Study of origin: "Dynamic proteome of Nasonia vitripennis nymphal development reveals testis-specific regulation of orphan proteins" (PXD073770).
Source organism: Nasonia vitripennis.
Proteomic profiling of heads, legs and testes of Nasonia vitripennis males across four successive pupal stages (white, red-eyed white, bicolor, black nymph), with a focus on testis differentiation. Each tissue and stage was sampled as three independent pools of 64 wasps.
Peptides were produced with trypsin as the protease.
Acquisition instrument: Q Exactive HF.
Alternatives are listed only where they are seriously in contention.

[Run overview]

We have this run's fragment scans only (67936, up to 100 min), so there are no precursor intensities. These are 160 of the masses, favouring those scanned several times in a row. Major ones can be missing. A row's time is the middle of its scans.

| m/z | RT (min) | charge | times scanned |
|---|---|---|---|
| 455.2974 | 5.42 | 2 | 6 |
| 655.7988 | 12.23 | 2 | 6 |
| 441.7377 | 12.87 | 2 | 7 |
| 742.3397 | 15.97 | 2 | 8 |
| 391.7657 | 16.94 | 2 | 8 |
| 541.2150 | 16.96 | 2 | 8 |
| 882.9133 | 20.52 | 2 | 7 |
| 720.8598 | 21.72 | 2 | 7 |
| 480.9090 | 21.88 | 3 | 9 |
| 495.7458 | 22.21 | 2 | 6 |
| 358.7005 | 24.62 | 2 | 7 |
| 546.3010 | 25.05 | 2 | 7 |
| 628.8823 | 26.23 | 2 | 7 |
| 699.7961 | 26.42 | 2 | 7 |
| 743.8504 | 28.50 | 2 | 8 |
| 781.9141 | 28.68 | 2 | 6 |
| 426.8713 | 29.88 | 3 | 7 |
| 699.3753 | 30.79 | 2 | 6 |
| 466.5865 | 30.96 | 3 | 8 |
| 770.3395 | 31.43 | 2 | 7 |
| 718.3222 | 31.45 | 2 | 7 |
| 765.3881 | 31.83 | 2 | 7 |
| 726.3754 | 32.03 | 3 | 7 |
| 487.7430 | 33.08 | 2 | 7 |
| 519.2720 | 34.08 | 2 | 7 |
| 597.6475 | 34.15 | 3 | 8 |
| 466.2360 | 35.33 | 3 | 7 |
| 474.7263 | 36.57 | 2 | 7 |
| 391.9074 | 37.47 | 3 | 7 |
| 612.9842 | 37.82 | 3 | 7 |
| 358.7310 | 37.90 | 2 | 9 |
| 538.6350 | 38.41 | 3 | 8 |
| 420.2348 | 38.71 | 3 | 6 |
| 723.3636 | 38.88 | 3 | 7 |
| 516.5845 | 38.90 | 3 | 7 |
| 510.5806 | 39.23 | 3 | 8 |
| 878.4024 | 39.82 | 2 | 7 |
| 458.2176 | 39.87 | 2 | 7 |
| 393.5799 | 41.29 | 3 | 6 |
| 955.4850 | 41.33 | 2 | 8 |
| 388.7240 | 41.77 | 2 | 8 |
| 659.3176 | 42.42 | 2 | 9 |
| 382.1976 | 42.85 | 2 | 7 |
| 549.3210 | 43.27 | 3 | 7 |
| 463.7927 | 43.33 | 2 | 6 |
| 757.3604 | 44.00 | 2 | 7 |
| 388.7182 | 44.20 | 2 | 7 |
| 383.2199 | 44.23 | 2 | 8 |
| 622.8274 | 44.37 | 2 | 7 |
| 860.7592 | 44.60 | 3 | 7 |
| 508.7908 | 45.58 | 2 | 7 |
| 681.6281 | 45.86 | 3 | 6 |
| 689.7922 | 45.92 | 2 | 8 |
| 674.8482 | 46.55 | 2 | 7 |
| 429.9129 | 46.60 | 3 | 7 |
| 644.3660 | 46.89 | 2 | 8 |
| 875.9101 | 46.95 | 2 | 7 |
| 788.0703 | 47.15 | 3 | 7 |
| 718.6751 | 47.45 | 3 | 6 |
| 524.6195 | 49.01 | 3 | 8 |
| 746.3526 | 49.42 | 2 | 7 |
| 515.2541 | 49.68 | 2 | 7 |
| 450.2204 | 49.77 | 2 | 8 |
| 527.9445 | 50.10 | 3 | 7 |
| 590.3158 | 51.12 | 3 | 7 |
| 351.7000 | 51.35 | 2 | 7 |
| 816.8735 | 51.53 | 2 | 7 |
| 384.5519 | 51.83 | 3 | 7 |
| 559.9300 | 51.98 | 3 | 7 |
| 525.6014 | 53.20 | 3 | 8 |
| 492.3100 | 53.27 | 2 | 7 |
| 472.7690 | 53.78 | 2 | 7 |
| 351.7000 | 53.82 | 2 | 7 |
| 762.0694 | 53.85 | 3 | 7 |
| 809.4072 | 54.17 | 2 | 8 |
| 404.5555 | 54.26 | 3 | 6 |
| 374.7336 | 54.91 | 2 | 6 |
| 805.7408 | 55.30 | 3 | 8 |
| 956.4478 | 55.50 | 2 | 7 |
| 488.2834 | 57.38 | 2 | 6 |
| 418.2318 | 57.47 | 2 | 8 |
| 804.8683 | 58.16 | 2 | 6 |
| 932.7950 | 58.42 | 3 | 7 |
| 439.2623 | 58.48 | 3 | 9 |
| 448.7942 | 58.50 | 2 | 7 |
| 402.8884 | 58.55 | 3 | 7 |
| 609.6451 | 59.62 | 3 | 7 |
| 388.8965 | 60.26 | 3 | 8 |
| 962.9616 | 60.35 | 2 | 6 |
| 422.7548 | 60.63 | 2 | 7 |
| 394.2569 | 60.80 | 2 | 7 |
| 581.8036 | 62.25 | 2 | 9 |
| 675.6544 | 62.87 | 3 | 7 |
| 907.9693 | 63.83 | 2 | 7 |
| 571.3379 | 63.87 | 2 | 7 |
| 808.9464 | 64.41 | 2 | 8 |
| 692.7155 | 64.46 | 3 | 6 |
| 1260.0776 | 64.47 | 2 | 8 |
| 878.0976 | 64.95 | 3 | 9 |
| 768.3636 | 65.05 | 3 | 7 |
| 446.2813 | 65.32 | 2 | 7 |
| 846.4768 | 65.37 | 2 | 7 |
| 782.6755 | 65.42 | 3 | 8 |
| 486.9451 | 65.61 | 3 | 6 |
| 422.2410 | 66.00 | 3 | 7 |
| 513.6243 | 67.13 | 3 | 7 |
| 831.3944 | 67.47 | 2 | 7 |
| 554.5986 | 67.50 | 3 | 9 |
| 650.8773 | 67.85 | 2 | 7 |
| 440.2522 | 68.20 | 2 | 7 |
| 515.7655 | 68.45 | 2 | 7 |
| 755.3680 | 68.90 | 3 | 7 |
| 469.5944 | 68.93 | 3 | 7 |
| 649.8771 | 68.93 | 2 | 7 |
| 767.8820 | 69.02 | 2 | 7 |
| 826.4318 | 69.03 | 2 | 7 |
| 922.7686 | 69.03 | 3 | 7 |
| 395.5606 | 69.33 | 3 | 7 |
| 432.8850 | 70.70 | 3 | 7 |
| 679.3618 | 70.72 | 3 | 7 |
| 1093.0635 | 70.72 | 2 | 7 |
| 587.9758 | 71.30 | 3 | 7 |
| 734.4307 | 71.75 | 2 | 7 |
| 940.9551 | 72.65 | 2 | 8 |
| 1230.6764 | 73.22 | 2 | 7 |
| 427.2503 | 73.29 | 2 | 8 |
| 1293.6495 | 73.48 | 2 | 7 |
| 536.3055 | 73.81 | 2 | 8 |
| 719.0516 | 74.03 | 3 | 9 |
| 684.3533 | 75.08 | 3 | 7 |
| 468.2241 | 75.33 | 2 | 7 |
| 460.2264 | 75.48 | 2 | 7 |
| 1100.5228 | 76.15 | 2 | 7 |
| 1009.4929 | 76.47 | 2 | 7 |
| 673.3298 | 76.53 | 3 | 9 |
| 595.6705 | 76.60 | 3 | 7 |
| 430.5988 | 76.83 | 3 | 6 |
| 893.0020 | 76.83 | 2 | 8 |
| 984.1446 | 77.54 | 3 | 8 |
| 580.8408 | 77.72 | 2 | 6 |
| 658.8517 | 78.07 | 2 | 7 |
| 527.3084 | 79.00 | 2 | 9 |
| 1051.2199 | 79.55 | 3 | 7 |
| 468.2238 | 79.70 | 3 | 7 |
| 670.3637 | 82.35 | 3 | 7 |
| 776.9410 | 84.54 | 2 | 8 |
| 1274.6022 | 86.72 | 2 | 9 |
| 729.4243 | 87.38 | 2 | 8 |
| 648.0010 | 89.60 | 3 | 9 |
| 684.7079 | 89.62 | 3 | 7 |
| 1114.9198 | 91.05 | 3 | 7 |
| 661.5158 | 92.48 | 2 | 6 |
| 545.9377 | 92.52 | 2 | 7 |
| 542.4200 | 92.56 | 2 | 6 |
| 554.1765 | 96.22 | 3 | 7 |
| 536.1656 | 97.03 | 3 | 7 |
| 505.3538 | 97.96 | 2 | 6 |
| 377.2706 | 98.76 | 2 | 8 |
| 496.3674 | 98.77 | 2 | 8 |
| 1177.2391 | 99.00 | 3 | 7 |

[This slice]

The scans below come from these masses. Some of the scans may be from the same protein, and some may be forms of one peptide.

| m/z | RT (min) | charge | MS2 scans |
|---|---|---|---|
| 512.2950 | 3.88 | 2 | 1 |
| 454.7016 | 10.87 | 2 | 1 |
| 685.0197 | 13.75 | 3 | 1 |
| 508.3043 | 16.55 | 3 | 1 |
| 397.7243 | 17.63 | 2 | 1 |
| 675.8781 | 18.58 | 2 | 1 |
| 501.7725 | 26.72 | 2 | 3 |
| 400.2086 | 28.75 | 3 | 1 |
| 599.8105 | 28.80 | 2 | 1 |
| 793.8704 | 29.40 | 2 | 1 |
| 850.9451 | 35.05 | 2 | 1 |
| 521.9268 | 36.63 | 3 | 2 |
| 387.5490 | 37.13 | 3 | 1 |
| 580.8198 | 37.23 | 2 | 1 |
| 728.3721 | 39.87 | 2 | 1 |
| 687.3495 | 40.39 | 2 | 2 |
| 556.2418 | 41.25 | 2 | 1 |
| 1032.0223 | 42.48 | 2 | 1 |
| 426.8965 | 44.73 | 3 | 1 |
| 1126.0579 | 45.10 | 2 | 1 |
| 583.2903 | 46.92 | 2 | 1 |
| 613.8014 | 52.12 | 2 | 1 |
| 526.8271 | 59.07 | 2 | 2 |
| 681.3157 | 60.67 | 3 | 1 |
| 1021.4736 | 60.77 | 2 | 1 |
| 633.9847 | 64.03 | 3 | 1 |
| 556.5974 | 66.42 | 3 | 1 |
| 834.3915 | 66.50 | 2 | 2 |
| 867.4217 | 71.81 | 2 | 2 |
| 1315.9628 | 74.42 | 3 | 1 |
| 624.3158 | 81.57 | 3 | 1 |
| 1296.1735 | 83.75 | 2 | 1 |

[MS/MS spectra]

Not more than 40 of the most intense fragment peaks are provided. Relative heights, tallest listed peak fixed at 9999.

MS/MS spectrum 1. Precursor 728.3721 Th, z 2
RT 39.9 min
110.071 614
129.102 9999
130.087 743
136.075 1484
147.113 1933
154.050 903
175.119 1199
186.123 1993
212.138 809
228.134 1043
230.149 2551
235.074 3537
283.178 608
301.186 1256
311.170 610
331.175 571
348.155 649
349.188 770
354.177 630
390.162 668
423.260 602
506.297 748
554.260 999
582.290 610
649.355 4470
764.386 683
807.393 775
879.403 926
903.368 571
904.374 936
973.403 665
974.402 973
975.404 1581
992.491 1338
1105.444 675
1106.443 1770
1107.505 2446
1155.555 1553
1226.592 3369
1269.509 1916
Peptide call: TKAYLDDPEYIK
Match confidence: 99%
Protein: Stress-induced-phosphoprotein 1 (100119701, A0A7M7G5E0)
Marked peaks: [(129.102, "y1-H2O"), (130.087, "y1-NH3"), (136.075, "imm. Y"), (147.113, "y1"), (212.138, "b2-H2O"), (230.149, "b2"), (283.178, "b3-H2O"), (301.186, "b3"), (390.162, "PEY internal"), (423.260, "y3"), (649.355, "y5"), (764.386, "y6"), (807.393, "b7"), (879.403, "y7"), (992.491, "y8"), (1155.555, "y9"), (1226.592, "y10")]

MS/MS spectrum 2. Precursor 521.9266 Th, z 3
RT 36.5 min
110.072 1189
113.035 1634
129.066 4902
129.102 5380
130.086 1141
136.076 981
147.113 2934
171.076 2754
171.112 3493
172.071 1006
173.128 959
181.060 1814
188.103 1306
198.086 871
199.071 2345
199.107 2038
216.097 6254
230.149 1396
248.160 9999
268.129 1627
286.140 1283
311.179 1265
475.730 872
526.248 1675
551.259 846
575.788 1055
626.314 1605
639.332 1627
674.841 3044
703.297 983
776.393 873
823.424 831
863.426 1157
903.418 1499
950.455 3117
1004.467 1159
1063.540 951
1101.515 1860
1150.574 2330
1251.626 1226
Peptide call: TNPTSLSSHLYDTK
Match confidence: 99%
Protein: Stress-induced-phosphoprotein 1 (100119701, A0A7M7G5E0)
Marked peaks: [(110.072, "imm. H"), (129.102, "y1-H2O"), (130.086, "y1-NH3"), (136.076, "imm. Y"), (147.113, "y1"), (171.112, "PT-CO internal"), (188.103, "a2"), (198.086, "b2-H2O"), (199.071, "b2-NH3"), (199.107, "PT internal"), (216.097, "b2"), (230.149, "y2-H2O"), (248.160, "y2"), (268.129, "PTS-H2O internal"), (286.140, "PTS internal"), (475.730, "y8++"), (526.248, "y4"), (575.788, "y10++"), (626.314, "y11++"), (639.332, "y5"), (674.841, "y12++"), (776.393, "y6"), (863.426, "y7"), (950.455, "y8"), (1063.540, "y9"), (1150.574, "y10"), (1251.626, "y11")]

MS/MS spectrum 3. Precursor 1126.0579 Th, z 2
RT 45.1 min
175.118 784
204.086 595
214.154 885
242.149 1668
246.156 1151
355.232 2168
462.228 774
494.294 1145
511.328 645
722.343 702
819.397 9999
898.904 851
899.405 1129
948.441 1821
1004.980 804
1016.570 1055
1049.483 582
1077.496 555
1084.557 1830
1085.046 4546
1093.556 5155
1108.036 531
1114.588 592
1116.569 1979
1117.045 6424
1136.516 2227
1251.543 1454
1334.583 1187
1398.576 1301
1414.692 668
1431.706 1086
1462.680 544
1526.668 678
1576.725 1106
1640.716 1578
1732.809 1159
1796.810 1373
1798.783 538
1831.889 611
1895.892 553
Peptide call: unidentified
Several fragments fit a peptide of similar m/z: QLIVGVNKM(ox)DSTEPPYSEAR (2+), giving y1 175.118, b2 242.149, y2 246.156, b3 355.232, y4 462.228, y6 722.343, y7 819.397, y8 948.441, y9 1049.483, b10 1114.588, y10 1136.516, y11 1251.543, y12 1398.576, b13 1431.706, y14 1640.716, y16 1796.810, y17 1895.892

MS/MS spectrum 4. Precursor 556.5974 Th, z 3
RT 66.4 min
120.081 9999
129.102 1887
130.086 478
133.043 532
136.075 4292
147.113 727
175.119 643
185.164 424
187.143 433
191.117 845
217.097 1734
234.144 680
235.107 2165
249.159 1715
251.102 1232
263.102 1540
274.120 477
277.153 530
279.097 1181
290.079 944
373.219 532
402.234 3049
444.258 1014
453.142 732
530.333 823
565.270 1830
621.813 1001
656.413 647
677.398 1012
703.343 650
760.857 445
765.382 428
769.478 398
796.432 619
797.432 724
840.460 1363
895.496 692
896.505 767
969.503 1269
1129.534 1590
Peptide call: FDYLC(cam)EYFKPASK
Match confidence: 99%
Protein: Obg-like ATPase 1 (A0A7M7LS78)
Marked peaks: [(120.081, "imm. F"), (129.102, "y1-H2O"), (130.086, "y1-NH3"), (133.043, "imm. C(cam)"), (136.075, "imm. Y"), (147.113, "y1"), (234.144, "y2"), (235.107, "a2"), (249.159, "YL-CO internal"), (251.102, "DY-CO internal"), (263.102, "b2"), (274.120, "LC(cam) internal"), (277.153, "YL internal"), (279.097, "DY internal"), (290.079, "C(cam)E internal"), (402.234, "y4"), (453.142, "C(cam)EY internal"), (530.333, "y5"), (565.270, "y9++"), (621.813, "y10++"), (677.398, "y6"), (703.343, "y11++"), (760.857, "y12++"), (840.460, "y7"), (969.503, "y8"), (1129.534, "y9")]
Apparently also in the isolation window: LSRGDGPIVLVLAPTR (3+), giving y1 175.119, y3 373.219, y4 444.258, y6 656.413, b8 796.432, b9 895.496

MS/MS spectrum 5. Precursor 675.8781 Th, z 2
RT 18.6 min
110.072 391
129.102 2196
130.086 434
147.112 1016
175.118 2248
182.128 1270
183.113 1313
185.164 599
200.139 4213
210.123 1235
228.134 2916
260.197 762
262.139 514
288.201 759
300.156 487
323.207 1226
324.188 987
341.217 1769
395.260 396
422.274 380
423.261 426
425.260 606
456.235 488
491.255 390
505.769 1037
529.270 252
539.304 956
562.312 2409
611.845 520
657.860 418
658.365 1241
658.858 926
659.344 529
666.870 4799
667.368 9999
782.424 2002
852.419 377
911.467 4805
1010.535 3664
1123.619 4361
Peptide call: QVLVEDKNHIR
Match confidence: 99%
Protein: Obg-like ATPase 1 (A0A7M7LS78)
Marked peaks: [(110.072, "imm. H"), (175.118, "y1"), (200.139, "a2"), (210.123, "b2-H2O"), (228.134, "b2"), (288.201, "y2"), (323.207, "b3-H2O"), (324.188, "b3-NH3"), (341.217, "b3"), (422.274, "b4-H2O"), (423.261, "b4-NH3"), (425.260, "y3"), (456.235, "y7++"), (505.769, "y8++"), (539.304, "y4"), (562.312, "y9++"), (611.845, "y10++"), (666.870, "parent-H2O++"), (667.368, "parent-NH3++"), (782.424, "y6"), (911.467, "y7"), (1010.535, "y8"), (1123.619, "y9")]

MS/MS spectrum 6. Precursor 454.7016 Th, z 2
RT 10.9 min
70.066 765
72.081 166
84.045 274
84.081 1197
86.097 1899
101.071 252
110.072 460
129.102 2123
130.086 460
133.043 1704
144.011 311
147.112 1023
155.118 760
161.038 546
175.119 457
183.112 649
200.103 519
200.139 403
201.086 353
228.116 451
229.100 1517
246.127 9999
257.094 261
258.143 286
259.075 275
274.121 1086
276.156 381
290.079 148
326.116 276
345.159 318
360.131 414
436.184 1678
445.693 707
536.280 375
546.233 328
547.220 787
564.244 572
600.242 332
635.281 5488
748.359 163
Peptide call: C(cam)IAQC(cam)EK
Match confidence: 99%
Protein: Stress-induced-phosphoprotein 1 (100119701, A0A7M7G5E0)
Marked peaks: [(84.045, "imm. E-H2O"), (84.081, "imm. K-NH3"), (86.097, "imm. L/I"), (101.071, "imm. Q"), (129.102, "y1-H2O"), (130.086, "y1-NH3"), (133.043, "a1"), (147.112, "y1"), (200.103, "AQ internal"), (246.127, "a2"), (258.143, "y2-H2O"), (274.121, "b2"), (276.156, "y2"), (290.079, "C(cam)E internal"), (345.159, "b3"), (360.131, "AQC(cam) internal"), (436.184, "y3"), (445.693, "parent-H2O++"), (546.233, "y4-H2O"), (547.220, "y4-NH3"), (564.244, "y4"), (635.281, "y5"), (748.359, "y6")]

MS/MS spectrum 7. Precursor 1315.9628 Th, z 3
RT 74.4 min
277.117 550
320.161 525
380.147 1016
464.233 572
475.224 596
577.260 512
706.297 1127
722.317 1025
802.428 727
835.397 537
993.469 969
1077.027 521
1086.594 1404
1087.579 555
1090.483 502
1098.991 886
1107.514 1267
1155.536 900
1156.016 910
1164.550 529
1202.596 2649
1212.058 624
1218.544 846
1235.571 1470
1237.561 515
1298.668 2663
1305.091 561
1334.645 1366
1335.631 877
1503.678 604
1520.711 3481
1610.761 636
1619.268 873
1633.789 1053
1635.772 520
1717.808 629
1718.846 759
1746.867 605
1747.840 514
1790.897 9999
Peptide call: unassigned

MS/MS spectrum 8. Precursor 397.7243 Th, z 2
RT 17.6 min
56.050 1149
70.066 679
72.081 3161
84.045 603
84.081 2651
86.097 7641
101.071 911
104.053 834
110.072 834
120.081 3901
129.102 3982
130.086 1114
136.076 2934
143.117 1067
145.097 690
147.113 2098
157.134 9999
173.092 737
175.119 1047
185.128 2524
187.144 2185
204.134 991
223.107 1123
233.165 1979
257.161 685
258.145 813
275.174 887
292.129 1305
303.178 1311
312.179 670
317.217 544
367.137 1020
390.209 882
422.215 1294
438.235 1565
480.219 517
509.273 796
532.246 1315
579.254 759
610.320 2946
Peptide call: AITAYQK
Match confidence: 99%
Protein: Stress-induced-phosphoprotein 1 (100119701, A0A7M7G5E0)
Marked peaks: [(84.045, "imm. Q-NH3"), (84.081, "imm. K-NH3"), (86.097, "imm. L/I"), (101.071, "imm. Q"), (129.102, "y1-H2O"), (130.086, "y1-NH3"), (136.076, "imm. Y"), (145.097, "TA-CO internal"), (147.113, "y1"), (157.134, "a2"), (173.092, "TA internal"), (185.128, "b2"), (257.161, "y2-H2O"), (258.145, "y2-NH3"), (275.174, "y2"), (292.129, "YQ internal"), (438.235, "y3"), (509.273, "y4"), (610.320, "y5")]

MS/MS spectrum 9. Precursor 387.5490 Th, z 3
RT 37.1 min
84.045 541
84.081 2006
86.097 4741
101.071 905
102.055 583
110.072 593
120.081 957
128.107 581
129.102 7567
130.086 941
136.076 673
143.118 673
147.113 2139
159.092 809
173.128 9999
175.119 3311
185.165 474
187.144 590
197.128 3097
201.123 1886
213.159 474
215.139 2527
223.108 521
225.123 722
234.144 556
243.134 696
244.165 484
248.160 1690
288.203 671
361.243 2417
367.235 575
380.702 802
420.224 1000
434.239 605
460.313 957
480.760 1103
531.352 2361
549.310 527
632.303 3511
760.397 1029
Peptide call: TVSLKPDWSK
Match confidence: 99%
Protein: Stress-induced-phosphoprotein 1 (100119701, A0A7M7G5E0)
Marked peaks: [(84.081, "imm. K-NH3"), (86.097, "imm. L/I"), (129.102, "y1-H2O"), (130.086, "y1-NH3"), (147.113, "y1"), (159.092, "imm. W"), (173.128, "a2"), (201.123, "b2"), (234.144, "y2"), (380.702, "y6++"), (420.224, "y3"), (480.760, "y8++"), (632.303, "y5"), (760.397, "y6")]

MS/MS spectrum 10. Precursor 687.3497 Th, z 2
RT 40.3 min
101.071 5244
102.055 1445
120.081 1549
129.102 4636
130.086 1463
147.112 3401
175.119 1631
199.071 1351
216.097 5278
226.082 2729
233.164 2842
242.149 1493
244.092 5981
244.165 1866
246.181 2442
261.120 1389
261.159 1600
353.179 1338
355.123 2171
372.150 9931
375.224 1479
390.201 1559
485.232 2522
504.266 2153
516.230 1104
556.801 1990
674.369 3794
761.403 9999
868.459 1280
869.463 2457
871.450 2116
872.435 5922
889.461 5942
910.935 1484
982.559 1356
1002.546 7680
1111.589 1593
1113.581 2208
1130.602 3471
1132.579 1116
Peptide call: NEQLQSGLEEVK
Match confidence: 99%
Protein: Stress-induced-phosphoprotein 1 (100119701, A0A7M7G5E0)
Marked peaks: [(101.071, "imm. Q"), (102.055, "imm. E"), (129.102, "y1-H2O"), (130.086, "y1-NH3"), (147.112, "y1"), (216.097, "a2"), (226.082, "b2-H2O"), (242.149, "QL internal"), (244.092, "b2"), (246.181, "y2"), (355.123, "b3-NH3"), (372.150, "b3"), (375.224, "y3"), (485.232, "b4"), (504.266, "y4"), (556.801, "y10-H2O++"), (674.369, "y6"), (761.403, "y7"), (871.450, "y8-H2O"), (872.435, "y8-NH3"), (889.461, "y8"), (1002.546, "y9"), (1113.581, "y10-NH3"), (1130.602, "y10")]

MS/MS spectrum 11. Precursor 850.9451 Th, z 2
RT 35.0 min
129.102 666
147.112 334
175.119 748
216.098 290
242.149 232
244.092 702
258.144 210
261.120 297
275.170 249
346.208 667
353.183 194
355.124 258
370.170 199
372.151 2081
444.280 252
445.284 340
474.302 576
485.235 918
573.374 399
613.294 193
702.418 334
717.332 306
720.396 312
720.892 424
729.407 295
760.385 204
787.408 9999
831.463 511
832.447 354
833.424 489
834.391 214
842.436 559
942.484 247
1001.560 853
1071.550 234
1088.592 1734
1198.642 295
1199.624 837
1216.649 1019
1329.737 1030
Relative to scan 10, the neutral mass is about 327.19 Da heavier. Recurring here: scan 10's b2, b3, b4 and y1. Shifted by that mass: that scan's y2 to 573.374 (y5 here), y3 to 702.418 (y6 here), y4 to 831.463 (y7 here), y6 to 1001.560 (y9 here), y7 to 1088.592 (y10 here).
Peptide call: NEQLQSGLEEVKAQK
Match confidence: 99%
Protein: Stress-induced-phosphoprotein 1 (100119701, A0A7M7G5E0)
Marked peaks: [(129.102, "y1-H2O"), (147.112, "y1"), (216.098, "a2"), (242.149, "QL internal"), (244.092, "b2"), (258.144, "y2-NH3"), (275.170, "y2"), (346.208, "y3"), (355.124, "b3-NH3"), (372.151, "b3"), (474.302, "y4"), (485.235, "b4"), (573.374, "y5"), (613.294, "b5"), (702.418, "y6"), (720.396, "y13-H2O++"), (720.892, "y13-NH3++"), (729.407, "y13++"), (831.463, "y7"), (842.436, "parent-NH3++"), (1001.560, "y9"), (1088.592, "y10"), (1198.642, "y11-H2O"), (1199.624, "y11-NH3"), (1216.649, "y11"), (1329.737, "y12")]

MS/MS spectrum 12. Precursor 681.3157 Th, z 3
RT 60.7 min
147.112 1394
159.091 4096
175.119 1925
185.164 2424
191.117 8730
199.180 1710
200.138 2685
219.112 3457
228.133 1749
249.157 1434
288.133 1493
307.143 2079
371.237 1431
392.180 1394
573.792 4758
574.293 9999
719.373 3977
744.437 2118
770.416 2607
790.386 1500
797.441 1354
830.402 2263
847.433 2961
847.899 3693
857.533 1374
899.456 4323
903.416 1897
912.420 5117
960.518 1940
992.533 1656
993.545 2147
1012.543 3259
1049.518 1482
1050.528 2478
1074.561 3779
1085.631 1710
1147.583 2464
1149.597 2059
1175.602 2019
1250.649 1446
Peptide call: AFEDDDVTHIEGEVNPVR
Match confidence: 90%
Protein: Obg-like ATPase 1 (A0A7M7LS78)
Marked peaks: [(175.119, "y1"), (191.117, "a2"), (219.112, "b2"), (371.237, "y3"), (770.416, "y7"), (790.386, "y14++"), (847.899, "y15++"), (899.456, "y8"), (903.416, "y16-H2O++"), (912.420, "y16++"), (1012.543, "y9"), (1149.597, "y10"), (1250.649, "y11")]

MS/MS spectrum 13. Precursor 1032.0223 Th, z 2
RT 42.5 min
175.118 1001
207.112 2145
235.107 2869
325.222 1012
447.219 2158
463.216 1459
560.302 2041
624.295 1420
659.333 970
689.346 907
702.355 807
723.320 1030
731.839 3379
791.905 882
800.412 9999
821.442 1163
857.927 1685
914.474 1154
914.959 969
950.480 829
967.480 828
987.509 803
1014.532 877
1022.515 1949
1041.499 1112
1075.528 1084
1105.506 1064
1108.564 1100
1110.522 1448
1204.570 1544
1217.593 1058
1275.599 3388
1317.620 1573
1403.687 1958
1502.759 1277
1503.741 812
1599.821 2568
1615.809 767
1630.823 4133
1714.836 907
Peptide call: AYIDPVKAEEEKELGNEK selected as M+1
Match confidence: 99%
Protein: Stress-induced-phosphoprotein 1 (100119701, A0A7M7G5E0)
Marked peaks: [(207.112, "a2"), (235.107, "b2"), (325.222, "PVK internal"), (447.219, "y4"), (463.216, "b4"), (560.302, "y5"), (659.333, "b6"), (689.346, "y6"), (702.355, "y12++"), (791.905, "y14-NH3++"), (800.412, "y14++"), (857.927, "y15++"), (914.474, "y16++"), (987.509, "b9"), (1022.515, "parent-H2O++"), (1075.528, "y9"), (1204.570, "y10"), (1275.599, "y11"), (1403.687, "y12"), (1502.759, "b13"), (1599.821, "y14"), (1615.809, "b14"), (1714.836, "y15")]

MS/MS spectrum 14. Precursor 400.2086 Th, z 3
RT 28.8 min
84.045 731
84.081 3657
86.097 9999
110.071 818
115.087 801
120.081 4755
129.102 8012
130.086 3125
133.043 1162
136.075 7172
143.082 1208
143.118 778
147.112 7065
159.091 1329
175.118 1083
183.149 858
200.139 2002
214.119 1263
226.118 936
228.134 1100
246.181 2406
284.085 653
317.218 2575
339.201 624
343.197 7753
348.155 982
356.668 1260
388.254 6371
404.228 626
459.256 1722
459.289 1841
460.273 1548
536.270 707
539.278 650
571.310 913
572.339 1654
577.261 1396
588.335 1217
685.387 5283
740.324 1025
Peptide call: FKEGDYAAAVK
Match confidence: 99%
Protein: Stress-induced-phosphoprotein 1 (100119701, A0A7M7G5E0)
Marked peaks: [(84.045, "imm. E-H2O"), (84.081, "imm. K-NH3"), (120.081, "imm. F"), (129.102, "y1-H2O"), (130.086, "y1-NH3"), (136.075, "imm. Y"), (147.112, "y1"), (214.119, "AAA internal"), (246.181, "y2"), (317.218, "y3"), (388.254, "y4"), (459.289, "y5"), (577.261, "b5"), (740.324, "b6")]
Apparently also in the isolation window: IPQLAEK (2+), giving b3 339.201, y4 460.273, y5 588.335, y6 685.387

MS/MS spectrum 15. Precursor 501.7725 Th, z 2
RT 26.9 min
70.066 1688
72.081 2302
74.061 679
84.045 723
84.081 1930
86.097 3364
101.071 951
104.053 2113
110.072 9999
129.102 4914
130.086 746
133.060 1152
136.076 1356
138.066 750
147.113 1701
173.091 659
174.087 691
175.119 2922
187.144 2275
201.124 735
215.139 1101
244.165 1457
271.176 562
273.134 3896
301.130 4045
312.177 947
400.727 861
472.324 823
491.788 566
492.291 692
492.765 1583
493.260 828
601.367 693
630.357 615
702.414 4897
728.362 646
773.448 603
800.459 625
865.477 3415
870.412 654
Peptide call: HYTEAILR
Match confidence: 99%
Protein: Stress-induced-phosphoprotein 1 (100119701, A0A7M7G5E0)
Marked peaks: [(74.061, "imm. T"), (84.045, "imm. E-H2O"), (86.097, "imm. L/I"), (110.072, "imm. H"), (136.076, "imm. Y"), (175.119, "y1"), (271.176, "y2-NH3"), (273.134, "a2"), (301.130, "b2"), (472.324, "y4"), (492.765, "parent-H2O++"), (493.260, "parent-NH3++"), (601.367, "y5"), (702.414, "y6"), (865.477, "y7")]

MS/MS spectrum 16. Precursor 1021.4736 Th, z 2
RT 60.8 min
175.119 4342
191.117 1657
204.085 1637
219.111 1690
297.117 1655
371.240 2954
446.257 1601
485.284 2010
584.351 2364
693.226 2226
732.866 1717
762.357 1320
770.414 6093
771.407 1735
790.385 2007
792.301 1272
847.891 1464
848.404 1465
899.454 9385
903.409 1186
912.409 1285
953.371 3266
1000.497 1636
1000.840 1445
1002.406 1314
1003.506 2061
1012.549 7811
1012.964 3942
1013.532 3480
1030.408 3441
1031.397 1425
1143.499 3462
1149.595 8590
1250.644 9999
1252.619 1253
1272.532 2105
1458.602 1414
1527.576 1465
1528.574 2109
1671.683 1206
The same neutral mass as scan 12, at another charge and at about the same time. Shared peaks include that scan's y7, y8, y9, y10, y11, y14++, y15++ and y16++.
Peptide call: AFEDDDVTHIEGEVNPVR
Match confidence: 99%
Protein: Obg-like ATPase 1 (A0A7M7LS78)
Marked peaks: [(175.119, "y1"), (191.117, "a2"), (219.111, "b2"), (371.240, "y3"), (485.284, "y4"), (584.351, "y5"), (693.226, "b6"), (732.866, "y13++"), (770.414, "y7"), (790.385, "y14++"), (792.301, "b7"), (847.891, "y15++"), (899.454, "y8"), (903.409, "y16-H2O++"), (912.409, "y16++"), (1002.406, "a9"), (1012.549, "y9"), (1012.964, "parent-NH3++"), (1030.408, "b9"), (1143.499, "b10"), (1149.595, "y10"), (1250.644, "y11"), (1272.532, "b11"), (1458.602, "b13"), (1671.683, "b15")]

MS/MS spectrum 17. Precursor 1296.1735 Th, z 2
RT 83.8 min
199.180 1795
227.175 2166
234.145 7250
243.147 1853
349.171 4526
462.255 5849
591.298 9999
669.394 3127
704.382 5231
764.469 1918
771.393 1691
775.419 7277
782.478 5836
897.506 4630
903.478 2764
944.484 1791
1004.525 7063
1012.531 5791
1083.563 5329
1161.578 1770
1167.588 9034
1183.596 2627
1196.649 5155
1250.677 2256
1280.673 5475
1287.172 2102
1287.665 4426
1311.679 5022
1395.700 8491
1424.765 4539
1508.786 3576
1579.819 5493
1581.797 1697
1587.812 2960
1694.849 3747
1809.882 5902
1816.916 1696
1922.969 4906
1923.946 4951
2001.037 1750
Peptide call: LLAENKLDDAIDIYTQAIEIDSK
Match confidence: 99%
Protein: Stress-induced-phosphoprotein 1 (100119701, A0A7M7G5E0)
Marked peaks: [(199.180, "a2"), (227.175, "b2"), (234.145, "y2"), (243.147, "NK internal"), (349.171, "y3"), (462.255, "y4"), (591.298, "y5"), (669.394, "b6"), (704.382, "y6"), (764.469, "b7-H2O"), (775.419, "y7"), (782.478, "b7"), (897.506, "b8"), (903.478, "y8"), (944.484, "b17++"), (1004.525, "y9"), (1012.531, "b9"), (1083.563, "b10"), (1167.588, "y10"), (1196.649, "b11"), (1280.673, "y11"), (1287.172, "parent-H2O++"), (1287.665, "parent-NH3++"), (1311.679, "b12"), (1395.700, "y12"), (1424.765, "b13"), (1508.786, "y13"), (1579.819, "y14"), (1587.812, "b14"), (1694.849, "y15"), (1809.882, "y16"), (1816.916, "b16"), (1922.969, "y17"), (2001.037, "b18")]

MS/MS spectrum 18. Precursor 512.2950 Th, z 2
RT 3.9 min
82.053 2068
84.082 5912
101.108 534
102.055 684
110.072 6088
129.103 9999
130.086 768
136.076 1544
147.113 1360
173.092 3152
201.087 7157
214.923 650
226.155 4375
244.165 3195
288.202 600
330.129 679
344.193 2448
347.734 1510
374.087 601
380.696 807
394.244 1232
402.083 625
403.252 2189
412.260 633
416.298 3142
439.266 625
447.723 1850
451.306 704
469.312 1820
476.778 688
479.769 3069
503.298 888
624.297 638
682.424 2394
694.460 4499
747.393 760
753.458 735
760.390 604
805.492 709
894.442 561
Peptide call: AEEPKPKPK
Match confidence: 99%
Protein: Stress-induced-phosphoprotein 1 (100119701, A0A7M7G5E0)
Marked peaks: [(84.082, "imm. K-NH3"), (101.108, "imm. K"), (102.055, "imm. E"), (129.103, "y1-H2O"), (130.086, "y1-NH3"), (147.113, "y1"), (173.092, "a2"), (201.087, "b2"), (226.155, "y2-H2O"), (244.165, "y2"), (330.129, "b3"), (347.734, "y6++"), (403.252, "y7-H2O++"), (469.312, "y4"), (476.778, "y8++"), (694.460, "y6"), (805.492, "y7-H2O")]

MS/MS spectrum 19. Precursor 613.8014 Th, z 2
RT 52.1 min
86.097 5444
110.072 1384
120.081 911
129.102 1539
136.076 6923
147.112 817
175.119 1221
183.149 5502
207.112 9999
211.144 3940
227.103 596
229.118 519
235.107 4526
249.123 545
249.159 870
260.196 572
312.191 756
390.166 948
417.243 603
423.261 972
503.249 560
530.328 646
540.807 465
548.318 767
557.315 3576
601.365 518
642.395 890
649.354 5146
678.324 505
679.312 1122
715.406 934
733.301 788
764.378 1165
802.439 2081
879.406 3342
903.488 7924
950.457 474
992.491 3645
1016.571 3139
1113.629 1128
Relative to scan 1, the neutral mass is about 229.14 Da lighter. The peaks in common include scan 1's y1, y3, y5, y6, y7 and y8.
Peptide call: AYLDDPEYIK
Match confidence: 99%
Protein: Stress-induced-phosphoprotein 1 (100119701, A0A7M7G5E0)
Marked peaks: [(86.097, "imm. L/I"), (129.102, "y1-H2O"), (136.076, "imm. Y"), (147.112, "y1"), (207.112, "a2"), (227.103, "PE internal"), (229.118, "LD internal"), (235.107, "b2"), (260.196, "y2"), (390.166, "PEY internal"), (423.261, "y3"), (503.249, "PEYI internal"), (649.354, "y5"), (764.378, "y6"), (879.406, "y7"), (992.491, "y8")]
Apparently also in the isolation window: IPITSNAIIER (2+), giving y1 175.119, b2 211.144, y3 417.243, y4 530.328, y5 601.365, y6 715.406, y7 802.439, y8 903.488, y9 1016.571, y10 1113.629

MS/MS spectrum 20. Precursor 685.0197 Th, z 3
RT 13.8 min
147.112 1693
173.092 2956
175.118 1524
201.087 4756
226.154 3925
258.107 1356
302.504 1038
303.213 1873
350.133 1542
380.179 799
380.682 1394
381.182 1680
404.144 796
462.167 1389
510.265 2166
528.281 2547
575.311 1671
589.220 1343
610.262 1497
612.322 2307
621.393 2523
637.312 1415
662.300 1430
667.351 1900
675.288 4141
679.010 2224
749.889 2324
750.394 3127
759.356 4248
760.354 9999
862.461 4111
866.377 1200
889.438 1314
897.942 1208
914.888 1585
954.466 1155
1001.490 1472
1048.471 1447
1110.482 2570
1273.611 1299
Relative to scan 18, the neutral mass is about 1029.46 Da heavier. Shared peaks include scan 18's b2 and y1. Moved by the same mass, divided by the ion's charge: scan 18's y2 to 1273.611 (y11 here), y6++ to 862.461 (y15++ here).
Peptide call: AEEPKPKPKEEENLSAEK
Match confidence: 90%
Protein: Stress-induced-phosphoprotein 1 (100119701, A0A7M7G5E0)
Marked peaks: [(147.112, "y1"), (173.092, "a2"), (201.087, "b2"), (575.311, "y15+++"), (637.312, "y11++"), (679.010, "parent-H2O+++"), (749.889, "y13++"), (750.394, "y13++ 13C"), (862.461, "y15++"), (889.438, "b16++"), (1048.471, "y9"), (1273.611, "y11")]

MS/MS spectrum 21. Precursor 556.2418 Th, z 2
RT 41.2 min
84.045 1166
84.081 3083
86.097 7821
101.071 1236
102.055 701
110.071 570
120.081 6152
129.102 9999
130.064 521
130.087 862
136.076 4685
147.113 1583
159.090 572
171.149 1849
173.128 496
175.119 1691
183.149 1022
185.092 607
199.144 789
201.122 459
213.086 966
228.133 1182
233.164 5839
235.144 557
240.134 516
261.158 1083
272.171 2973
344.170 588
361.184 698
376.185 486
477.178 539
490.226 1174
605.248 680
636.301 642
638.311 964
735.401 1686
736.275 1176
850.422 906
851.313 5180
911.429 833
Peptide call: FIDMDEGER
Match confidence: 99%
Protein: Obg-like ATPase 1 (A0A7M7LS78)
Marked peaks: [(84.045, "imm. E-H2O"), (86.097, "imm. L/I"), (102.055, "imm. E"), (120.081, "imm. F"), (175.119, "y1"), (233.164, "a2"), (261.158, "b2"), (361.184, "y3"), (376.185, "b3"), (490.226, "y4"), (605.248, "y5"), (851.313, "y7")]

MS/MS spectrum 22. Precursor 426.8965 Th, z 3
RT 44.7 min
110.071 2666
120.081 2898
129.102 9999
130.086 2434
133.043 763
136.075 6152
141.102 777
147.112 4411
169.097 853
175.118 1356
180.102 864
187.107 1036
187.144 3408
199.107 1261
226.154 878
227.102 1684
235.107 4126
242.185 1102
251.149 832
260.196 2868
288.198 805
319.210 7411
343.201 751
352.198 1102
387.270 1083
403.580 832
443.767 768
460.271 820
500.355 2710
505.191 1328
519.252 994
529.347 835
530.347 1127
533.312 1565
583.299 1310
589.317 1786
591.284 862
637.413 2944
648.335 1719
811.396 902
Peptide call: LKPEYDC(cam)LLK
Match confidence: 99%
Protein: Obg-like ATPase 1 (A0A7M7LS78)
Marked peaks: [(129.102, "y1-H2O"), (130.086, "y1-NH3"), (133.043, "imm. C(cam)"), (136.075, "imm. Y"), (147.112, "y1"), (187.144, "y3++"), (242.185, "b2"), (260.196, "y2"), (505.191, "PEYD internal"), (519.252, "y8++"), (533.312, "y4"), (583.299, "y9++"), (648.335, "y5"), (811.396, "y6")]

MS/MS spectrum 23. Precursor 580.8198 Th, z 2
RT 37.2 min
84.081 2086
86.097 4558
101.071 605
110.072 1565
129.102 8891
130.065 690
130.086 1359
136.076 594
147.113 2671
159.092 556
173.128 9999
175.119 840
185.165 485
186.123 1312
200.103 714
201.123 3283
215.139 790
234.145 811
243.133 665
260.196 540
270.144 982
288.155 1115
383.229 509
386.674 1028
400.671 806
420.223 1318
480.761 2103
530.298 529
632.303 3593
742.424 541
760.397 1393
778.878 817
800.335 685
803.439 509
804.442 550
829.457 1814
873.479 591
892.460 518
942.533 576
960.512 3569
The same neutral mass as scan 9, at another charge and at about the same time. The peaks in common include that scan's b2, y1, y2, y3, y5, y6 and y8++.
Peptide call: TVSLKPDWSK
Match confidence: 99%
Protein: Stress-induced-phosphoprotein 1 (100119701, A0A7M7G5E0)
Marked peaks: [(84.081, "imm. K-NH3"), (86.097, "imm. L/I"), (129.102, "y1-H2O"), (130.086, "y1-NH3"), (147.113, "y1"), (159.092, "imm. W"), (173.128, "a2"), (201.123, "b2"), (234.145, "y2"), (270.144, "b3-H2O"), (288.155, "b3"), (383.229, "b4-H2O"), (420.223, "y3"), (480.761, "y8++"), (530.298, "y9++"), (632.303, "y5"), (760.397, "y6"), (873.479, "y7"), (960.512, "y8")]
Apparently also in the isolation window: GKC(cam)TTDHISAAGPWLK (3+), giving b2 186.123, y2 260.196, y7 742.424, b7 800.335, y8 829.457, y9 942.533

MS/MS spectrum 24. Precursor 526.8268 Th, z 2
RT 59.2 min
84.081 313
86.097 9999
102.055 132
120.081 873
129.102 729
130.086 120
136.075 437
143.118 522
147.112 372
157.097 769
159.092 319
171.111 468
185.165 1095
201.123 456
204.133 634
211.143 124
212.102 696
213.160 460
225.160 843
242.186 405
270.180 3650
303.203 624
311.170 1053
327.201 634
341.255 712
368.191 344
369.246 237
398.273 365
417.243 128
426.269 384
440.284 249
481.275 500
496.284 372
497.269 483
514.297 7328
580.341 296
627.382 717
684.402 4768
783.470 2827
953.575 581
Peptide call: VGIVGIPNVGK
Match confidence: 99%
Protein: Obg-like ATPase 1 (A0A7M7LS78)
Marked peaks: [(84.081, "imm. K-NH3"), (86.097, "imm. L/I"), (129.102, "a2"), (130.086, "y1-NH3"), (143.118, "GI-CO internal"), (147.112, "y1"), (157.097, "b2"), (171.111, "GI internal"), (185.165, "IV-CO internal"), (204.133, "y2"), (211.143, "IP internal"), (212.102, "PN internal"), (213.160, "IV internal"), (242.186, "a3"), (270.180, "b3"), (303.203, "y3"), (311.170, "PNV internal"), (327.201, "GIVG internal"), (341.255, "a4"), (368.191, "PNVG internal"), (369.246, "b4"), (398.273, "a5"), (417.243, "y4"), (426.269, "b5"), (497.269, "y5-NH3"), (514.297, "y5"), (627.382, "y6"), (684.402, "y7"), (783.470, "y8"), (953.575, "y10")]

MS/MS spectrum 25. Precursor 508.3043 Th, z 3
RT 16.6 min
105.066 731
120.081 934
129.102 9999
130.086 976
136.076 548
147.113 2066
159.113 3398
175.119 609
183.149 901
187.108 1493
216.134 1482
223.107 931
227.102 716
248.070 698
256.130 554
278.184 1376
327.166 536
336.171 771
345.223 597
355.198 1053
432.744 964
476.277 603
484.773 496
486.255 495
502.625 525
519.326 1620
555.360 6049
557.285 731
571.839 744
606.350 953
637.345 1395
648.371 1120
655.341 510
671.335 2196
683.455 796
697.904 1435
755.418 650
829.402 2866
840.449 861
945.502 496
Peptide call: KVEEPEKKPLIGR
Match confidence: 99%
Protein: Obg-like ATPase 1 (A0A7M7LS78)
Marked peaks: [(175.119, "y1"), (278.184, "y5++"), (345.223, "y3"), (355.198, "PEK internal"), (484.773, "b8++"), (486.255, "b4"), (502.625, "parent-NH3+++"), (519.326, "y9++"), (555.360, "y5"), (648.371, "y11++"), (683.455, "y6"), (697.904, "y12++"), (840.449, "b7")]

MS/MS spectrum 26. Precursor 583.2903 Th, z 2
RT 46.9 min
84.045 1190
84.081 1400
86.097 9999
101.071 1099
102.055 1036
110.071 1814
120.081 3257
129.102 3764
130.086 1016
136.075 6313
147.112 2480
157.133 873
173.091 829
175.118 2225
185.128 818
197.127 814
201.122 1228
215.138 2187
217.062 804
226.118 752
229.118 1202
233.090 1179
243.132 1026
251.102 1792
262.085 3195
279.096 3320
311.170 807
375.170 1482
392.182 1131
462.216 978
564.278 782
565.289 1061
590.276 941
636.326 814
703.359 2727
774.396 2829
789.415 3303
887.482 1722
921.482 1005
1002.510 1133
Peptide call: YDLALQDAEK
Match confidence: 99%
Protein: Stress-induced-phosphoprotein 1 (100119701, A0A7M7G5E0)
Marked peaks: [(84.045, "imm. E-H2O"), (84.081, "imm. K-NH3"), (86.097, "imm. L/I"), (101.071, "imm. Q"), (102.055, "imm. E"), (129.102, "y1-H2O"), (130.086, "y1-NH3"), (136.075, "imm. Y"), (147.112, "y1"), (157.133, "LA-CO internal"), (185.128, "LA internal"), (201.122, "DL-CO internal"), (229.118, "DL internal"), (251.102, "a2"), (279.096, "b2"), (392.182, "b3"), (462.216, "y4"), (590.276, "y5"), (703.359, "y6"), (774.396, "y7"), (887.482, "y8"), (1002.510, "y9")]

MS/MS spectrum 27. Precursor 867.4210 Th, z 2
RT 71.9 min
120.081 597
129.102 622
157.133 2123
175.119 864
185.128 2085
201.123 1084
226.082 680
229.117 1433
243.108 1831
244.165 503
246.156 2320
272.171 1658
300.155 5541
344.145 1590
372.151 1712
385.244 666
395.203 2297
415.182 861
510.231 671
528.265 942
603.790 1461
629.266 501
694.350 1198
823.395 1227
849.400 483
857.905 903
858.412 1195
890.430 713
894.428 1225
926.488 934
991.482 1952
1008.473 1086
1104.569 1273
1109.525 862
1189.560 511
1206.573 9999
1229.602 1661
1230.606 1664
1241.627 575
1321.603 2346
Peptide call: ALDLDPTNAEALDGYR
Match confidence: 99%
Protein: Stress-induced-phosphoprotein 1 (100119701, A0A7M7G5E0)
Marked peaks: [(157.133, "a2"), (175.119, "y1"), (185.128, "b2"), (201.123, "LD-CO internal"), (229.117, "LD internal"), (300.155, "b3"), (344.145, "DLD internal"), (395.203, "y3"), (510.231, "y4"), (528.265, "b5"), (603.790, "y11++"), (694.350, "y6"), (823.395, "y7"), (858.412, "parent-H2O++"), (894.428, "y8"), (1008.473, "y9"), (1109.525, "y10"), (1206.573, "y11"), (1321.603, "y12")]

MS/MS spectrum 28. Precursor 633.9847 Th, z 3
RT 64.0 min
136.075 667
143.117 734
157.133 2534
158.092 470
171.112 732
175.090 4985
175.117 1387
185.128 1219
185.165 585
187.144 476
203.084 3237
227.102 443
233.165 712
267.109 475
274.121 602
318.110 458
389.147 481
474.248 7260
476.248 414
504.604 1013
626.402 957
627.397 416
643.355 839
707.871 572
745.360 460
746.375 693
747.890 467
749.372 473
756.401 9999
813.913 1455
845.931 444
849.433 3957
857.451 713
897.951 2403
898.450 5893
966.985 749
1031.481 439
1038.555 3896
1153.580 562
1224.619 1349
Peptide call: AMADPEVQSILRDPAMR
Match confidence: 90%
Protein: Stress-induced-phosphoprotein 1 (100119701, A0A7M7G5E0)
Marked peaks: [(158.092, "y1-NH3"), (175.090, "a2"), (175.117, "y1"), (203.084, "b2"), (227.102, "PE internal"), (274.121, "b3"), (318.110, "MAD internal"), (389.147, "b4"), (474.248, "y4"), (643.355, "y11++"), (707.871, "y12++"), (747.890, "y13-NH3++"), (756.401, "y13++"), (813.913, "y14++"), (849.433, "y15++")]

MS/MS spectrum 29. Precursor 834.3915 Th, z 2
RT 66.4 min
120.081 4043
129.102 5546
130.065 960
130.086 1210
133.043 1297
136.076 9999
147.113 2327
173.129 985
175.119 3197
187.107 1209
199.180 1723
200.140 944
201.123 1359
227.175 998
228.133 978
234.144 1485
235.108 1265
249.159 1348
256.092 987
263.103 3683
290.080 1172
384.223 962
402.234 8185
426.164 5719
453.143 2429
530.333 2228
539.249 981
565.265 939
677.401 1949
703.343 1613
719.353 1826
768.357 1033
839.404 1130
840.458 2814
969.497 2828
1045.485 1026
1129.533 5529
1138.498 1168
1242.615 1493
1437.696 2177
Same neutral mass as scan 4, in a different charge state and at about the same time. Shared peaks include that scan's y4, y5, y6, y7, y8, y9, y9++ and y11++.
Peptide call: FDYLC(cam)EYFKPASK
Match confidence: 99%
Protein: Obg-like ATPase 1 (A0A7M7LS78)
Marked peaks: [(120.081, "imm. F"), (129.102, "y1-H2O"), (130.086, "y1-NH3"), (133.043, "imm. C(cam)"), (136.076, "imm. Y"), (147.113, "y1"), (234.144, "y2"), (235.108, "a2"), (263.103, "b2"), (290.080, "C(cam)E internal"), (384.223, "y4-H2O"), (402.234, "y4"), (426.164, "b3"), (453.143, "C(cam)EY internal"), (530.333, "y5"), (539.249, "b4"), (565.265, "y9++"), (677.401, "y6"), (703.343, "y11++"), (840.458, "y7"), (969.497, "y8"), (1129.533, "y9"), (1242.615, "y10")]

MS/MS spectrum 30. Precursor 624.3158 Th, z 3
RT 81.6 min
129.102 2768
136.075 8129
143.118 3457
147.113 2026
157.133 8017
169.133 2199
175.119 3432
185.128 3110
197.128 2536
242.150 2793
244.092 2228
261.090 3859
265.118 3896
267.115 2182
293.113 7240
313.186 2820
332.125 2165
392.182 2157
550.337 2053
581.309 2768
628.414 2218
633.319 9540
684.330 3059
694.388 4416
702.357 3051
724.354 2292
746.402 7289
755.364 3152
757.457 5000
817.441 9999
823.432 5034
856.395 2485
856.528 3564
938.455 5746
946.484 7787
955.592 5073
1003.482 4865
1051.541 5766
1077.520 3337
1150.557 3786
Peptide call: ALQLMYFFTAGHDEVK selected as M+1
Match confidence: 90%
Protein: Obg-like ATPase 1 (A0A7M7LS78)
Marked peaks: [(129.102, "y1-H2O"), (136.075, "imm. Y"), (147.113, "y1"), (157.133, "a2"), (185.128, "b2"), (313.186, "b3"), (684.330, "y6"), (702.357, "b6-H2O"), (755.364, "y7"), (1003.482, "y9"), (1150.557, "y10")]

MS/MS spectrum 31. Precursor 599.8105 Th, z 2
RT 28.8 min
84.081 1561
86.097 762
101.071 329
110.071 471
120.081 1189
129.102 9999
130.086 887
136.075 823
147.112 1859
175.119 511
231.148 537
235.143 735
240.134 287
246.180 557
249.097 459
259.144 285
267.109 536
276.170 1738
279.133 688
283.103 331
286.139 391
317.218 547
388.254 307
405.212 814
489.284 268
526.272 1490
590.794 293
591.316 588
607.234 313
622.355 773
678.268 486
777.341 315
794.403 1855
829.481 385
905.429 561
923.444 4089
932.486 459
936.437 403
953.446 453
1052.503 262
Same neutral mass as scan 14, at another charge and at about the same time. Recurring here: scan 14's y1, y2, y3 and y4.
Peptide call: FKEGDYAAAVK
Match confidence: 99%
Protein: Stress-induced-phosphoprotein 1 (100119701, A0A7M7G5E0)
Marked peaks: [(84.081, "imm. K-NH3"), (120.081, "imm. F"), (129.102, "y1-H2O"), (130.086, "y1-NH3"), (136.075, "imm. Y"), (147.112, "y1"), (246.180, "y2"), (259.144, "b2-NH3"), (276.170, "b2"), (317.218, "y3"), (388.254, "y4"), (405.212, "b3"), (526.272, "y10++"), (622.355, "y6"), (794.403, "y8"), (905.429, "y9-H2O"), (923.444, "y9"), (1052.503, "b10")]

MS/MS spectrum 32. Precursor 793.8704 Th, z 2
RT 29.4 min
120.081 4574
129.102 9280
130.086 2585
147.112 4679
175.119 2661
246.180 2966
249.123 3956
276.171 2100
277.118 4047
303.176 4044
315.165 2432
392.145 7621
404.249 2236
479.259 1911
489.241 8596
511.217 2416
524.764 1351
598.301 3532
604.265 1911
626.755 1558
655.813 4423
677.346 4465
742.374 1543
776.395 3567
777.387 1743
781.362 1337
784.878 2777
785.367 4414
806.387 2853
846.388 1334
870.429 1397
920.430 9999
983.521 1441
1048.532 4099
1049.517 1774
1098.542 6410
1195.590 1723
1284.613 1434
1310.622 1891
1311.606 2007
Peptide call: FEDFKNEGSESAVK
Match confidence: 99%
Protein: Obg-like ATPase 1 (A0A7M7LS78)
Marked peaks: [(120.081, "imm. F"), (129.102, "y1-H2O"), (130.086, "y1-NH3"), (147.112, "y1"), (246.180, "y2"), (249.123, "a2"), (276.171, "FK internal"), (277.118, "b2"), (392.145, "b3"), (404.249, "y4"), (524.764, "y10++"), (598.301, "y11++"), (626.755, "b11-H2O++"), (655.813, "y12++"), (677.346, "y7"), (806.387, "y8"), (920.430, "y9"), (1048.532, "y10"), (1195.590, "y11"), (1310.622, "y12")]

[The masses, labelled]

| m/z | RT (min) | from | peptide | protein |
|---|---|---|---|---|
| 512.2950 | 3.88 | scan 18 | AEEPKPKPK | Stress-induced-phosphoprotein 1 (A0A7M7G5E0) |
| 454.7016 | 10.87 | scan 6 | C(cam)IAQC(cam)EK | Stress-induced-phosphoprotein 1 (A0A7M7G5E0) |
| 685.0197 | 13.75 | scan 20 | AEEPKPKPKEEENLSAEK | Stress-induced-phosphoprotein 1 (A0A7M7G5E0) |
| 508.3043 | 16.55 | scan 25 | KVEEPEKKPLIGR | Obg-like ATPase 1 (A0A7M7LS78) |
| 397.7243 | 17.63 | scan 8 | AITAYQK | Stress-induced-phosphoprotein 1 (A0A7M7G5E0) |
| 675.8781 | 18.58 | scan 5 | QVLVEDKNHIR | Obg-like ATPase 1 (A0A7M7LS78) |
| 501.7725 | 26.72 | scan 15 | HYTEAILR | Stress-induced-phosphoprotein 1 (A0A7M7G5E0) |
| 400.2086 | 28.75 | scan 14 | FKEGDYAAAVK | Stress-induced-phosphoprotein 1 (A0A7M7G5E0) |
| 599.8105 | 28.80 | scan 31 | FKEGDYAAAVK | Stress-induced-phosphoprotein 1 (A0A7M7G5E0) |
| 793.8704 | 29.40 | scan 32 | FEDFKNEGSESAVK | Obg-like ATPase 1 (A0A7M7LS78) |
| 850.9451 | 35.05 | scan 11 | NEQLQSGLEEVKAQK | Stress-induced-phosphoprotein 1 (A0A7M7G5E0) |
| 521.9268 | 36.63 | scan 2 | TNPTSLSSHLYDTK | Stress-induced-phosphoprotein 1 (A0A7M7G5E0) |
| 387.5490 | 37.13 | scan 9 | TVSLKPDWSK | Stress-induced-phosphoprotein 1 (A0A7M7G5E0) |
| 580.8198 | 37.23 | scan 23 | TVSLKPDWSK | Stress-induced-phosphoprotein 1 (A0A7M7G5E0) |
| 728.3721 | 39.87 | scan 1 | TKAYLDDPEYIK | Stress-induced-phosphoprotein 1 (A0A7M7G5E0) |
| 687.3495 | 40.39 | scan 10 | NEQLQSGLEEVK | Stress-induced-phosphoprotein 1 (A0A7M7G5E0) |
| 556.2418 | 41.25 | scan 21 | FIDMDEGER | Obg-like ATPase 1 (A0A7M7LS78) |
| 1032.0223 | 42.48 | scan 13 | AYIDPVKAEEEKELGNEK selected as M+1 | Stress-induced-phosphoprotein 1 (A0A7M7G5E0) |
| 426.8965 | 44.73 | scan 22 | LKPEYDC(cam)LLK | Obg-like ATPase 1 (A0A7M7LS78) |
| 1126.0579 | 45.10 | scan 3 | unassigned | - |
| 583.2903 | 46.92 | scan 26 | YDLALQDAEK | Stress-induced-phosphoprotein 1 (A0A7M7G5E0) |
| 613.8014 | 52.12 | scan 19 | AYLDDPEYIK | Stress-induced-phosphoprotein 1 (A0A7M7G5E0) |
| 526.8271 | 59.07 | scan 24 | VGIVGIPNVGK | Obg-like ATPase 1 (A0A7M7LS78) |
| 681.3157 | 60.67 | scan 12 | AFEDDDVTHIEGEVNPVR | Obg-like ATPase 1 (A0A7M7LS78) |
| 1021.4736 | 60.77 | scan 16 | AFEDDDVTHIEGEVNPVR | Obg-like ATPase 1 (A0A7M7LS78) |
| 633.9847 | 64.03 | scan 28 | AMADPEVQSILRDPAMR | Stress-induced-phosphoprotein 1 (A0A7M7G5E0) |
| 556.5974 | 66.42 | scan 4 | FDYLC(cam)EYFKPASK | Obg-like ATPase 1 (A0A7M7LS78) |
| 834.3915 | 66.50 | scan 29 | FDYLC(cam)EYFKPASK | Obg-like ATPase 1 (A0A7M7LS78) |
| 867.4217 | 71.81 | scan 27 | ALDLDPTNAEALDGYR | Stress-induced-phosphoprotein 1 (A0A7M7G5E0) |
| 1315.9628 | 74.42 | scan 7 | unassigned | - |
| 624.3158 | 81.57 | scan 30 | ALQLMYFFTAGHDEVK selected as M+1 | Obg-like ATPase 1 (A0A7M7LS78) |
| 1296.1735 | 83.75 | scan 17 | LLAENKLDDAIDIYTQAIEIDSK | Stress-induced-phosphoprotein 1 (A0A7M7G5E0) |

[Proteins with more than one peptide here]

- Scans 1, 2, 6, 8, 9, 10, 11, 13, 14, 15, 17, 18, 19, 20, 23, 26, 27, 28 and 31: 17 peptides of Stress-induced-phosphoprotein 1 (100119701, A0A7M7G5E0). These scans cover residues 14-36, 54-73, 105-119, 150-161, 168-181, 214-231, 287-293, 362-398, 456-478 and 495-511 of its 549 residues.
- Scans 4, 5, 12, 16, 21, 22, 24, 25, 29, 30 and 32: 9 peptides of Obg-like ATPase 1 (A0A7M7LS78). These scans cover residues 5-17, 24-34, 70-82, 125-142, 178-187, 190-200, 269-277, 300-315 and 348-361 of its 397 residues.